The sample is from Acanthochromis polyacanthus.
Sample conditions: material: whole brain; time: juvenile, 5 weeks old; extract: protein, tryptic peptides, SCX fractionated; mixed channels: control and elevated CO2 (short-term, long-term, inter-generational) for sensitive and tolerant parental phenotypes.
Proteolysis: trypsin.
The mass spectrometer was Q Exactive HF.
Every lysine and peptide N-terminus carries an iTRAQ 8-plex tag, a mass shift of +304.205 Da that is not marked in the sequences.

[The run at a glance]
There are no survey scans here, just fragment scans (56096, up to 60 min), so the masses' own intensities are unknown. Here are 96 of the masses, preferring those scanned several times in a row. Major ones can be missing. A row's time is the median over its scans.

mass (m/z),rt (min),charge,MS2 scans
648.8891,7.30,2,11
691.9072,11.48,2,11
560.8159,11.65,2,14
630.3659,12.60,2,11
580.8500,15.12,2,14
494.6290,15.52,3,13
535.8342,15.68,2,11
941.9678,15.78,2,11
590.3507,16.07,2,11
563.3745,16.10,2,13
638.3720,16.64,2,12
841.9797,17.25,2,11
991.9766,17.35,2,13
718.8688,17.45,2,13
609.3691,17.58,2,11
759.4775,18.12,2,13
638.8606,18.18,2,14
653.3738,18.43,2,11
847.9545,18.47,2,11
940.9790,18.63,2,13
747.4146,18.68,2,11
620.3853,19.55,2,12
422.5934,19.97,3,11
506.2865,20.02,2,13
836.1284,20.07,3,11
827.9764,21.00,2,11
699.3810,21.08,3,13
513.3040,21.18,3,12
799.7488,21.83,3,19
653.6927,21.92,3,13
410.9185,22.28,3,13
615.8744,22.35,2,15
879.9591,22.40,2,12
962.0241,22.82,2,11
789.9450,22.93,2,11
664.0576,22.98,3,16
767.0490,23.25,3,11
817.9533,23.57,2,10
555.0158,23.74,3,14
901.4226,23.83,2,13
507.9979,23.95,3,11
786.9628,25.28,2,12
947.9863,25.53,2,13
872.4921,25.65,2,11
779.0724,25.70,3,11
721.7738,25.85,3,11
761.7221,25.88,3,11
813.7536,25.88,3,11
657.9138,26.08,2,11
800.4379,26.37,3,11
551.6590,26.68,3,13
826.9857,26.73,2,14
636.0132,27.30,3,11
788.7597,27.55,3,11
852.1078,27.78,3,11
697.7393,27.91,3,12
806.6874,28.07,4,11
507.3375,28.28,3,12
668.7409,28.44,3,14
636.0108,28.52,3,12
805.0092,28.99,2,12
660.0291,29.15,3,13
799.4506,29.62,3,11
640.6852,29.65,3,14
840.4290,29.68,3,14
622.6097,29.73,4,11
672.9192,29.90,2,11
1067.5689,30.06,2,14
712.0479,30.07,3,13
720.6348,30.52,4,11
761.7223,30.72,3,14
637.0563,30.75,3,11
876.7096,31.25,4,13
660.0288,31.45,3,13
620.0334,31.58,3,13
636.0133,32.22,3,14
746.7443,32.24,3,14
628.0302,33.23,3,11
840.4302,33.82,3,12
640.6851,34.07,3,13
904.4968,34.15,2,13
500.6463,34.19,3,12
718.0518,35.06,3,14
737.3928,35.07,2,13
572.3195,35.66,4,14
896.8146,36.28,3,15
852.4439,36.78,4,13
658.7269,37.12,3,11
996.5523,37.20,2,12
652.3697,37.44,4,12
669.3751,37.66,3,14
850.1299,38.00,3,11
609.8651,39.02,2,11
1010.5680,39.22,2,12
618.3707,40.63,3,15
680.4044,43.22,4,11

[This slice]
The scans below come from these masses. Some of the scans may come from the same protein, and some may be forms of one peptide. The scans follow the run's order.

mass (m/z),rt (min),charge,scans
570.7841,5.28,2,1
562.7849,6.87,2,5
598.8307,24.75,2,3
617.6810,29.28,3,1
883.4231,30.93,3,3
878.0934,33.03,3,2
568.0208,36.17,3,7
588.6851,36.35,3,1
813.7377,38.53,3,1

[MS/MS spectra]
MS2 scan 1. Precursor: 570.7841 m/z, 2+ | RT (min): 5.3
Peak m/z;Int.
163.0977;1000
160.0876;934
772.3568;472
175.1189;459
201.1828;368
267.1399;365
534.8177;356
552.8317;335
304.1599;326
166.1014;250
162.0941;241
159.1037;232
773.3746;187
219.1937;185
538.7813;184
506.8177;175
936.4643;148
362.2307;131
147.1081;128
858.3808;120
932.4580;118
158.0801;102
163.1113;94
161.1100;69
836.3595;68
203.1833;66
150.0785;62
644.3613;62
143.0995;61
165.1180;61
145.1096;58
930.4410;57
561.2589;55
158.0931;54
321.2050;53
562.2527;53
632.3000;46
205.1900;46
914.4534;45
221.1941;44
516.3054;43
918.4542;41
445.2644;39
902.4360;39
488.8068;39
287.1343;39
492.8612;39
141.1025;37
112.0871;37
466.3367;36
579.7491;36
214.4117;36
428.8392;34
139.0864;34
Assignment: GM(+15.99)AQEER
Est. probability: 0.90
Annotated peaks:
| m/z | ion |
|---|---|
| 175.1189 | y1 |
| 304.1599 | y2 |
| 561.2589 | y4 |
| 632.3000 | y5 |
| 362.2307 | b1 |
| 158.0931 | y1-NH3 |
| 287.1343 | y2-NH3 |
| 516.3054 | b3-CH4SO |
| 644.3613 | b4-CH4SO |
| 538.7813 | prec-CH4SO++ |
| 112.0871 | immonium R-NH3 |

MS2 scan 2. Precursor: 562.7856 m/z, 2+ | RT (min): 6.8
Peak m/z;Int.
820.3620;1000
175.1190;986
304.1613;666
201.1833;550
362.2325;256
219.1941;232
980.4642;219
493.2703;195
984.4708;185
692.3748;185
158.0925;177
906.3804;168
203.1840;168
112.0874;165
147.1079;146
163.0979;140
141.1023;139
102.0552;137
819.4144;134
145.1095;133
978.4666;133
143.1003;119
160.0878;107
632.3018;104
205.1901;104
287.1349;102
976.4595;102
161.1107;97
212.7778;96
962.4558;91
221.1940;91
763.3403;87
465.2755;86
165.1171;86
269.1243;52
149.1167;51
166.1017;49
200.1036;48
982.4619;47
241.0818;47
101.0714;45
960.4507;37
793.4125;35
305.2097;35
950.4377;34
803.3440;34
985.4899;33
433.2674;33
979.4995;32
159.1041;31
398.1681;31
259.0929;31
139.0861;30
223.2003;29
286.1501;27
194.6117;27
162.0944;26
Relative to scan 1, this peptide measures about 16.00 Da lighter. Shared peaks include scan 1's b1, y1, y2 and y5.
Assignment: GMAQEER
Est. probability: 0.95
Annotated peaks:
| m/z | ion |
|---|---|
| 175.1190 | y1 |
| 304.1613 | y2 |
| 632.3018 | y5 |
| 763.3403 | y6 |
| 362.2325 | b1 |
| 493.2703 | b2 |
| 692.3748 | b4 |
| 950.4377 | b6 |
| 158.0925 | y1-NH3 |
| 286.1501 | y2-H2O |
| 287.1349 | y2-NH3 |
| 465.2755 | a2 |
| 101.0714 | immonium Q |
| 102.0552 | immonium E |
| 112.0874 | immonium R-NH3 |
| 305.2097 | tag ion |

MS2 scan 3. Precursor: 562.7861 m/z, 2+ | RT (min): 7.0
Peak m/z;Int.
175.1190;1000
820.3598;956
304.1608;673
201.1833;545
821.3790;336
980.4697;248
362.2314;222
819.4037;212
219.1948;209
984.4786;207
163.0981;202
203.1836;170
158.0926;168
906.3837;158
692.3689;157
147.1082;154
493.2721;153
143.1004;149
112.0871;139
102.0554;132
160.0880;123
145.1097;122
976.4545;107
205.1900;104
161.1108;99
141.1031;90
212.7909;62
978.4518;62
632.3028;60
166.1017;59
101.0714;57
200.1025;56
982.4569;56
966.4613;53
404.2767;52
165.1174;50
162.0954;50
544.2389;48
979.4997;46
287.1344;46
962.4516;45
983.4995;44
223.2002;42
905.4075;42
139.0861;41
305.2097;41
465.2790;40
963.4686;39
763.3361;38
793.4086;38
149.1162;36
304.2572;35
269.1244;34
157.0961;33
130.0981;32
The same precursor as scan 2 and at about the same time. The peaks in common include that scan's b1, b2, b4, y1, y2, y5 and y6.
Assignment: GMAQEER
Est. probability: 0.95
Annotated peaks:
| m/z | ion |
|---|---|
| 175.1190 | y1 |
| 304.1608 | y2 |
| 632.3028 | y5 |
| 763.3361 | y6 |
| 362.2314 | b1 |
| 493.2721 | b2 |
| 692.3689 | b4 |
| 158.0926 | y1-NH3 |
| 287.1344 | y2-NH3 |
| 544.2389 | y4-NH3 |
| 465.2790 | a2 |
| 101.0714 | immonium Q |
| 102.0554 | immonium E |
| 112.0871 | immonium R-NH3 |
| 305.2097 | tag ion |

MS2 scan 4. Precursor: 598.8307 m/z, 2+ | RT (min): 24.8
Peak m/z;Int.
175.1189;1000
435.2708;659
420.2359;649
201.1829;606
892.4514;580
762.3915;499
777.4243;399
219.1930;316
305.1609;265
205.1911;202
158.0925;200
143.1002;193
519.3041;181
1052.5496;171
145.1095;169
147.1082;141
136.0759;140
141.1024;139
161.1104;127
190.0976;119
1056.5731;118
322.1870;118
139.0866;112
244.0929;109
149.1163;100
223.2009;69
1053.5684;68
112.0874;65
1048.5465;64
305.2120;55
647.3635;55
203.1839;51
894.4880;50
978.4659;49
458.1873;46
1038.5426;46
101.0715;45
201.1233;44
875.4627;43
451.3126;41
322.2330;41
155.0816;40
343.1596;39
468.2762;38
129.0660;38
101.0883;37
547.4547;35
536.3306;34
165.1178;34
Assignment: DVQDIFR
Est. probability: 0.99
Annotated peaks:
| m/z | ion |
|---|---|
| 175.1189 | y1 |
| 322.1870 | y2 |
| 435.2708 | y3 |
| 777.4243 | y6 |
| 420.2359 | b1 |
| 519.3041 | b2 |
| 647.3635 | b3 |
| 762.3915 | b4 |
| 875.4627 | b5 |
| 158.0925 | y1-NH3 |
| 305.1609 | y2-NH3 |
| 244.0929 | internal QD |
| 343.1596 | internal VQD |
| 101.0715 | immonium Q |
| 112.0874 | immonium R-NH3 |
| 305.2120 | tag ion |

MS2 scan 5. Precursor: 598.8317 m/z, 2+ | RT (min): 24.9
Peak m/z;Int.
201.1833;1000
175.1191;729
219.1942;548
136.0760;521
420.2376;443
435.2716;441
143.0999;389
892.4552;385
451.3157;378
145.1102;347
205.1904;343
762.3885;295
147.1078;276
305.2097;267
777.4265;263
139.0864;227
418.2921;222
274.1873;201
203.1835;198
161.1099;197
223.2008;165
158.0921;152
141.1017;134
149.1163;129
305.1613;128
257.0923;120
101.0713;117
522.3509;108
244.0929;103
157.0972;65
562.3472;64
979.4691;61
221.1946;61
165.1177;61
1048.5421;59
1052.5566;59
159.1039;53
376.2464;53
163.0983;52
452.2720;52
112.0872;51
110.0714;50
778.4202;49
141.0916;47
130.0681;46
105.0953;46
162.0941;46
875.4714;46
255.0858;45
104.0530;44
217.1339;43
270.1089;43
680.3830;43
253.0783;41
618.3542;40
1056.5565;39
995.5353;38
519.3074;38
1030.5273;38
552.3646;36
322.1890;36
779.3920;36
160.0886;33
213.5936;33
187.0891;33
Same precursor as scan 4 and at about the same time. Shared peaks include scan 4's b1, b2, b4, b5, y1, y2, y3 and y6.
Assignment: DVQDIFR
Est. probability: 0.95
Annotated peaks:
| m/z | ion |
|---|---|
| 175.1191 | y1 |
| 322.1890 | y2 |
| 435.2716 | y3 |
| 777.4265 | y6 |
| 420.2376 | b1 |
| 519.3074 | b2 |
| 762.3885 | b4 |
| 875.4714 | b5 |
| 158.0921 | y1-NH3 |
| 305.1613 | y2-NH3 |
| 101.0713 | immonium Q |
| 112.0872 | immonium R-NH3 |

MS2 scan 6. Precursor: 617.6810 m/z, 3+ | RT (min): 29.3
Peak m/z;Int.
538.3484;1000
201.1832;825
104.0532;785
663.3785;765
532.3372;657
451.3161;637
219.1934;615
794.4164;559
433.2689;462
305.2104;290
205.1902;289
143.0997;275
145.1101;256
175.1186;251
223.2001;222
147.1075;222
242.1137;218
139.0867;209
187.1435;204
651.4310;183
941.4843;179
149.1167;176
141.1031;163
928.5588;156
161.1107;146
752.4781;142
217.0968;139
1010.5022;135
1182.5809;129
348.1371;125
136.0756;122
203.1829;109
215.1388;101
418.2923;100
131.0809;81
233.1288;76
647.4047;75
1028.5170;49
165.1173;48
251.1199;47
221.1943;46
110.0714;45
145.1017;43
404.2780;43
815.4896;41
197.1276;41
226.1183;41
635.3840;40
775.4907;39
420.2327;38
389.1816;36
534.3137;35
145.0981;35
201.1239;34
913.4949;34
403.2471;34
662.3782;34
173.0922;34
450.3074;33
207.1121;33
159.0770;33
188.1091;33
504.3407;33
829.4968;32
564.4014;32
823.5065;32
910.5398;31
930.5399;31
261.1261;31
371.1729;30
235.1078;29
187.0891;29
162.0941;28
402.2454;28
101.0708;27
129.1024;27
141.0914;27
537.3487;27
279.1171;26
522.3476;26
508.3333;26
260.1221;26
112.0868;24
Assignment: QVMMFSATLSK
Est. probability: 0.99
Annotated peaks:
| m/z | ion |
|---|---|
| 451.3161 | y1 |
| 538.3484 | y2 |
| 651.4310 | y3 |
| 752.4781 | y4 |
| 910.5398 | y6 |
| 433.2689 | b1 |
| 532.3372 | b2 |
| 663.3785 | b3 |
| 794.4164 | b4 |
| 941.4843 | b5 |
| 1028.5170 | b6 |
| 1010.5022 | b6-H2O |
| 1182.5809 | b8-H2O |
| 504.3407 | a2 |
| 635.3840 | a3 |
| 913.4949 | a5 |
| 131.0809 | internal SA-CO |
| 145.0981 | internal AT-CO |
| 159.0770 | internal SA |
| 173.0922 | internal AT |
| 187.1435 | internal TL-CO |
| 197.1276 | internal TL-H2O |
| 201.1239 | internal LS |
| 207.1121 | internal FS-CO |
| 215.1388 | internal TL |
| 217.0968 | internal FS-H2O |
| 235.1078 | internal FS |
| 242.1137 | internal SAT-H2O |
| 251.1199 | internal MF-CO |
| 260.1221 | internal SAT |
| 279.1171 | internal MF |
| 101.0708 | immonium Q |
| 104.0532 | immonium M |
| 305.2104 | tag ion |

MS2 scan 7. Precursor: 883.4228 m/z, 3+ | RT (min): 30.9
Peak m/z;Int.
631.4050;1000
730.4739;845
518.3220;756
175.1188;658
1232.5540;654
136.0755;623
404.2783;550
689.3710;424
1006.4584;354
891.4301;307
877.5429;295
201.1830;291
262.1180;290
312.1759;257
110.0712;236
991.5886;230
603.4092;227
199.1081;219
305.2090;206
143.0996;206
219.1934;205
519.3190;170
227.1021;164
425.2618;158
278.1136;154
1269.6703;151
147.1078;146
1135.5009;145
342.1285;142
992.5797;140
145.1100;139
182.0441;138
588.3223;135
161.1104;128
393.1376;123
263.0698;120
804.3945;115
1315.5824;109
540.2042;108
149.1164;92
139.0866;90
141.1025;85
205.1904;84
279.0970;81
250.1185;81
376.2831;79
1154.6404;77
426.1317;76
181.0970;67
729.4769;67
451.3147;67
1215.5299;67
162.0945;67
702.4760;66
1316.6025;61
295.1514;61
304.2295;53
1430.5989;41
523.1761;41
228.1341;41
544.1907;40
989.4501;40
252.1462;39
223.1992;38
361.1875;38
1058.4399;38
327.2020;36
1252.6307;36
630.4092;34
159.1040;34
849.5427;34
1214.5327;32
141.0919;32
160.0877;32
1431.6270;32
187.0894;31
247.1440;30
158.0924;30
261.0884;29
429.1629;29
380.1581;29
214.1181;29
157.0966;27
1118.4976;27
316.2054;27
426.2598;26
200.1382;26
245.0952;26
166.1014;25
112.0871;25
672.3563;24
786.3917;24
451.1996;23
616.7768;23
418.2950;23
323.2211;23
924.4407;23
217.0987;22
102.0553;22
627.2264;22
Assignment: VNIVFNYDM(+15.99)PEDSDTYLHR
Est. probability: 0.99
Annotated peaks:
| m/z | ion |
|---|---|
| 175.1188 | y1 |
| 312.1759 | y2 |
| 425.2618 | y3 |
| 588.3223 | y4 |
| 689.3710 | y5 |
| 804.3945 | y6 |
| 891.4301 | y7 |
| 1006.4584 | y8 |
| 1135.5009 | y9 |
| 1232.5540 | y10 |
| 616.7768 | y10++ |
| 404.2783 | b1 |
| 518.3220 | b2 |
| 631.4050 | b3 |
| 730.4739 | b4 |
| 877.5429 | b5 |
| 991.5886 | b6 |
| 1154.6404 | b7 |
| 1269.6703 | b8 |
| 158.0924 | y1-NH3 |
| 295.1514 | y2-NH3 |
| 672.3563 | y5-NH3 |
| 786.3917 | y6-H2O |
| 1214.5327 | y10-H2O |
| 1215.5299 | y10-NH3 |
| 1315.5824 | y11-CH4SO |
| 1252.6307 | b8-NH3 |
| 376.2831 | a1 |
| 603.4092 | a3 |
| 702.4760 | a4 |
| 849.5427 | a5 |
| 199.1081 | internal PE-CO |
| 200.1382 | internal NI-CO |
| 217.0987 | internal M(+15.99)P-CO |
| 227.1021 | internal PE |
| 228.1341 | internal NI |
| 245.0952 | internal M(+15.99)P |
| 247.1440 | internal VF |
| 250.1185 | internal NY-CO |
| 262.1180 | internal FN |
| 263.0698 | internal DM(+15.99) |
| 278.1136 | internal NY |
| 279.0970 | internal YD |
| 327.2020 | internal NIV |
| 342.1285 | internal PED |
| 361.1875 | internal VFN |
| 393.1376 | internal NYD |
| 426.1317 | internal YDM(+15.99) |
| 429.1629 | internal PEDS |
| 540.2042 | internal FNYD |
| 544.1907 | internal PEDSD |
| 102.0553 | immonium E |
| 110.0712 | immonium H |
| 112.0871 | immonium R-NH3 |
| 136.0755 | immonium Y |
| 305.2090 | tag ion |

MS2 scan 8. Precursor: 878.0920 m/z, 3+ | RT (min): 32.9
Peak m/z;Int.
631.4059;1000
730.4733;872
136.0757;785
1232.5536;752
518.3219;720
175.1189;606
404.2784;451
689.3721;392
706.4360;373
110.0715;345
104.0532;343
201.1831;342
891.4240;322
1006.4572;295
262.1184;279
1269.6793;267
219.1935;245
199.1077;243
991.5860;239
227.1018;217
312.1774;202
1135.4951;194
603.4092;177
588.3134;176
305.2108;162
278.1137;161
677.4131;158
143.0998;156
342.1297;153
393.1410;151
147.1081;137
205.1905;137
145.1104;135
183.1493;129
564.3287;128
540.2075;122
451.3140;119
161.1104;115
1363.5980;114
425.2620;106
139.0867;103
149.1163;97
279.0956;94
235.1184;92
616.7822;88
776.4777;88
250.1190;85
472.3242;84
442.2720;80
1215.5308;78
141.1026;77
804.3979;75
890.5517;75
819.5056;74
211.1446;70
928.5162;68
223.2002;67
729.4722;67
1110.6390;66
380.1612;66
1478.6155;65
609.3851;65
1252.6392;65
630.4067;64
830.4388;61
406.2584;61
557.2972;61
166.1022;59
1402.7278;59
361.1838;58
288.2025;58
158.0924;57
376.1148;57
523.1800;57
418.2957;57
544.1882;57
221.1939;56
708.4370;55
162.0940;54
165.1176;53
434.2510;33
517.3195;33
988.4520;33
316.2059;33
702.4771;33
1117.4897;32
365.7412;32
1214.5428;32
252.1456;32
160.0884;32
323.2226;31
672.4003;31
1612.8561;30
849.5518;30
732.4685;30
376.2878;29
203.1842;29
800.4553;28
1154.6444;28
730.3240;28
Compared with scan 7, the neutral mass is about 15.99 Da lighter. The peaks in common include that scan's y3, y5, y6, y7, y8, y9, y10 and y10++.
Assignment: VNIVFNYDMPEDSDTYLHR
Est. probability: 0.99
Annotated peaks:
| m/z | ion |
|---|---|
| 175.1189 | y1 |
| 312.1774 | y2 |
| 425.2620 | y3 |
| 689.3721 | y5 |
| 804.3979 | y6 |
| 891.4240 | y7 |
| 1006.4572 | y8 |
| 1135.4951 | y9 |
| 1232.5536 | y10 |
| 616.7822 | y10++ |
| 1363.5980 | y11 |
| 1478.6155 | y12 |
| 404.2784 | b1 |
| 518.3219 | b2 |
| 631.4059 | b3 |
| 730.4733 | b4 |
| 991.5860 | b6 |
| 1154.6444 | b7 |
| 1269.6793 | b8 |
| 158.0924 | y1-NH3 |
| 988.4520 | y8-H2O |
| 1117.4897 | y9-H2O |
| 1214.5428 | y10-H2O |
| 1215.5308 | y10-NH3 |
| 1252.6392 | b8-NH3 |
| 376.2878 | a1 |
| 603.4092 | a3 |
| 702.4771 | a4 |
| 199.1077 | internal PE-CO |
| 227.1018 | internal PE |
| 250.1190 | internal NY-CO |
| 262.1184 | internal FN |
| 278.1137 | internal NY |
| 279.0956 | internal YD |
| 342.1297 | internal PED |
| 361.1838 | internal VFN |
| 393.1410 | internal NYD |
| 540.2075 | internal FNYD |
| 544.1882 | internal PEDSD |
| 104.0532 | immonium M |
| 110.0715 | immonium H |
| 136.0757 | immonium Y |
| 305.2108 | tag ion |

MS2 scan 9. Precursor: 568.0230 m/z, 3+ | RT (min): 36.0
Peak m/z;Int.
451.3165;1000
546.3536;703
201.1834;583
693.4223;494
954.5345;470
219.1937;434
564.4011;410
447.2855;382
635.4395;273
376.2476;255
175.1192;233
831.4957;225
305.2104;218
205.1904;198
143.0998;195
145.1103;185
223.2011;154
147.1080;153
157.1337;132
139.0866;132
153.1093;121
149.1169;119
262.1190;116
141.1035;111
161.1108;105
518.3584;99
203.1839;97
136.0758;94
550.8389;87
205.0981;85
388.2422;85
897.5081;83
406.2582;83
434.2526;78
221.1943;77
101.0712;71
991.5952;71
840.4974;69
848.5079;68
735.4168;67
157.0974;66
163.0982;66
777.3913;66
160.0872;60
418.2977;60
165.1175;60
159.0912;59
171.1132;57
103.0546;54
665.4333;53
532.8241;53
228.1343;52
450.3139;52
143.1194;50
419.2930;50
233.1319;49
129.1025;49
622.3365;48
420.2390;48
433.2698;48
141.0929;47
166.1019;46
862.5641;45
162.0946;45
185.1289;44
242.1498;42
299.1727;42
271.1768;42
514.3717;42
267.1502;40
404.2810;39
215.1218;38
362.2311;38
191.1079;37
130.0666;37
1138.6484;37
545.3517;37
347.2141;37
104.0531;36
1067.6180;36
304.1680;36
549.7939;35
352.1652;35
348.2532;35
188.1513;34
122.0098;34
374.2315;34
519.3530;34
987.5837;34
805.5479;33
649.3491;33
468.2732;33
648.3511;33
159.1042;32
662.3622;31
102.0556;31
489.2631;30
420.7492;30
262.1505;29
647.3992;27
Assignment: AAVFFGGLAIK
Est. probability: 0.99
Annotated peaks:
| m/z | ion |
|---|---|
| 451.3165 | y1 |
| 564.4011 | y2 |
| 635.4395 | y3 |
| 805.5479 | y5 |
| 862.5641 | y6 |
| 376.2476 | b1 |
| 447.2855 | b2 |
| 546.3536 | b3 |
| 693.4223 | b4 |
| 840.4974 | b5 |
| 897.5081 | b6 |
| 954.5345 | b7 |
| 1067.6180 | b8 |
| 1138.6484 | b9 |
| 348.2532 | a1 |
| 419.2930 | a2 |
| 518.3584 | a3 |
| 143.1194 | internal AV-CO |
| 157.1337 | internal LA-CO |
| 171.1132 | internal AV |
| 185.1289 | internal LA |
| 205.0981 | internal FG |
| 228.1343 | internal GGL |
| 242.1498 | internal GLA |
| 262.1190 | internal FGG |
| 299.1727 | internal GGLA |
| 352.1652 | internal FFG |
| 305.2104 | tag ion |

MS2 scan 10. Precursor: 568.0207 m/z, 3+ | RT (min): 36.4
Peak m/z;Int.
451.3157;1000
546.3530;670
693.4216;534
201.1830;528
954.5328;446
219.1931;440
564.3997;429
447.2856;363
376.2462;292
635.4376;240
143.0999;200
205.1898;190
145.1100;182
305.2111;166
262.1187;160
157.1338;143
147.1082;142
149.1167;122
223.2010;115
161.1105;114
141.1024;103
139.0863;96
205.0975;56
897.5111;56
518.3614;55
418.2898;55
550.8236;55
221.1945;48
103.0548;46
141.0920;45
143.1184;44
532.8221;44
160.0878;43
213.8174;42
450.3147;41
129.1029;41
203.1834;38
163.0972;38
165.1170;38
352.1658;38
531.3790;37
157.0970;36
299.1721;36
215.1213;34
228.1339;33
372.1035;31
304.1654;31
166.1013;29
Same precursor as scan 9 and at about the same time. The peaks in common include scan 9's b2, b3, b4, b6, b7, y1, y2 and y3.
Assignment: AAVFFGGLAIK
Est. probability: 0.99
Annotated peaks:
| m/z | ion |
|---|---|
| 451.3157 | y1 |
| 564.3997 | y2 |
| 635.4376 | y3 |
| 376.2462 | b1 |
| 447.2856 | b2 |
| 546.3530 | b3 |
| 693.4216 | b4 |
| 897.5111 | b6 |
| 954.5328 | b7 |
| 518.3614 | a3 |
| 205.0975 | internal FG |
| 228.1339 | internal GGL |
| 262.1187 | internal FGG |
| 299.1721 | internal GGLA |
| 352.1658 | internal FFG |
| 305.2111 | tag ion |

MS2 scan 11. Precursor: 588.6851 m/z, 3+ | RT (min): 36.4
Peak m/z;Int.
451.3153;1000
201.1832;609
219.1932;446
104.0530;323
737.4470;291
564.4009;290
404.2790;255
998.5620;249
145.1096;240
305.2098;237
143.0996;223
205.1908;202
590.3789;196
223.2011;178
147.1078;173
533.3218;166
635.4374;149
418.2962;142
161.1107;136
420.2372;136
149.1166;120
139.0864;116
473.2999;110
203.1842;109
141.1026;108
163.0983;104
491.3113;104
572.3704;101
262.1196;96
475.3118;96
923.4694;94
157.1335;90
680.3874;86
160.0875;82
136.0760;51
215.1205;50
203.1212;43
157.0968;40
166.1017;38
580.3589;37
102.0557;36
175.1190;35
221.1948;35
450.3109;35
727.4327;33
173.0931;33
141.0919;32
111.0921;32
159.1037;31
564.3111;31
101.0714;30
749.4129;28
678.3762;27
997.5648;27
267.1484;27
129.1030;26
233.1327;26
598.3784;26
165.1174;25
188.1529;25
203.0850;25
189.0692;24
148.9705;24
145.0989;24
Assignment: VSVFFGGMAIK
Est. probability: 0.99
Annotated peaks:
| m/z | ion |
|---|---|
| 451.3153 | y1 |
| 564.4009 | y2 |
| 635.4374 | y3 |
| 404.2790 | b1 |
| 491.3113 | b2 |
| 590.3789 | b3 |
| 737.4470 | b4 |
| 998.5620 | b7 |
| 473.2999 | b2-H2O |
| 572.3704 | b3-H2O |
| 262.1196 | internal FGG |
| 104.0530 | immonium M |
| 305.2098 | tag ion |

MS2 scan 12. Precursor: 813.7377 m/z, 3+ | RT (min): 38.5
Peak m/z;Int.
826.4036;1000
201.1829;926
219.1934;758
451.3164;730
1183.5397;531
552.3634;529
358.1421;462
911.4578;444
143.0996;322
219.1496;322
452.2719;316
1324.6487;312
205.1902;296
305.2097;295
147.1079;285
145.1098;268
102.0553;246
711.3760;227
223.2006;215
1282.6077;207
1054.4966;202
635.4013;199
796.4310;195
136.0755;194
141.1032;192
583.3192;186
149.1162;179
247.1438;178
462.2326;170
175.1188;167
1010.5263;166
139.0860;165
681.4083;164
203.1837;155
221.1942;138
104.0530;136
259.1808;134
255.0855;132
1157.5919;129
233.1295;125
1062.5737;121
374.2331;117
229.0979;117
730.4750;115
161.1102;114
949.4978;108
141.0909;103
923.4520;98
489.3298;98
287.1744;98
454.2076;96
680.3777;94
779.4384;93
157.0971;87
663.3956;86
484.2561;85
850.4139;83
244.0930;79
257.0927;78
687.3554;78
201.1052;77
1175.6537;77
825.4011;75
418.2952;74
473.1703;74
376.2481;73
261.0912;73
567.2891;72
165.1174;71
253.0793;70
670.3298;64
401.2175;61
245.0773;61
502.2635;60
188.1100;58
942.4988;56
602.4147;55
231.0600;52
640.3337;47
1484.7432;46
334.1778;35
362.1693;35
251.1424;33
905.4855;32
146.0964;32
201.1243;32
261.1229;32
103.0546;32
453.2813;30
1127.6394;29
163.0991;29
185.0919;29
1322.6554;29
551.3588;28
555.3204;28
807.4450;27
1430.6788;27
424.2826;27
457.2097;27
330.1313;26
Assignment: FMQDPMEVFVDDETK
Est. probability: 0.99
Annotated peaks:
| m/z | ion |
|---|---|
| 451.3164 | y1 |
| 552.3634 | y2 |
| 681.4083 | y3 |
| 796.4310 | y4 |
| 911.4578 | y5 |
| 1010.5263 | y6 |
| 1157.5919 | y7 |
| 583.3192 | b2 |
| 711.3760 | b3 |
| 826.4036 | b4 |
| 923.4520 | b5 |
| 1054.4966 | b6 |
| 1183.5397 | b7 |
| 1282.6077 | b8 |
| 663.3956 | y3-H2O |
| 424.2826 | a1 |
| 555.3204 | a2 |
| 358.1421 | internal PME |
| 362.1693 | internal FVD |
| 457.2097 | internal PMEV |
| 473.1703 | internal DPME |
| 102.0553 | immonium E |
| 104.0530 | immonium M |
| 305.2097 | tag ion |

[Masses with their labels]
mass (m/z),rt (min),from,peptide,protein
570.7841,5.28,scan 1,GM(+15.99)AQEER,RNA helicase (A0A3Q1GLQ9)
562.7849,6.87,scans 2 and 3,GMAQEER,RNA helicase (A0A3Q1GLQ9)
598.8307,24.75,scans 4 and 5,DVQDIFR,a variant or close relative of RNA helicase (A0A3Q1GLQ9)
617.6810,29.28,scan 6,QVMMFSATLSK,RNA helicase (A0A3Q1GLQ9)
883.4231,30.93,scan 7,VNIVFNYDM(+15.99)PEDSDTYLHR,RNA helicase (A0A3Q1GLQ9)
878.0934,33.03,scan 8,VNIVFNYDMPEDSDTYLHR,RNA helicase (A0A3Q1GLQ9)
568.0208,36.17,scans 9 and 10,AAVFFGGLAIK,a variant or close relative of RNA helicase (A0A3Q1GLQ9)
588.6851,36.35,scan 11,VSVFFGGMAIK,RNA helicase (A0A3Q1GLQ9)
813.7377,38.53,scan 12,FMQDPMEVFVDDETK,RNA helicase (A0A3Q1GLQ9)

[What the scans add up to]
- Scans 1, 2, 3, 4, 5, 6, 7, 8, 9, 10, 11 and 12: 7 peptides of RNA helicase (A0A3Q1GLQ9) or of its close relatives.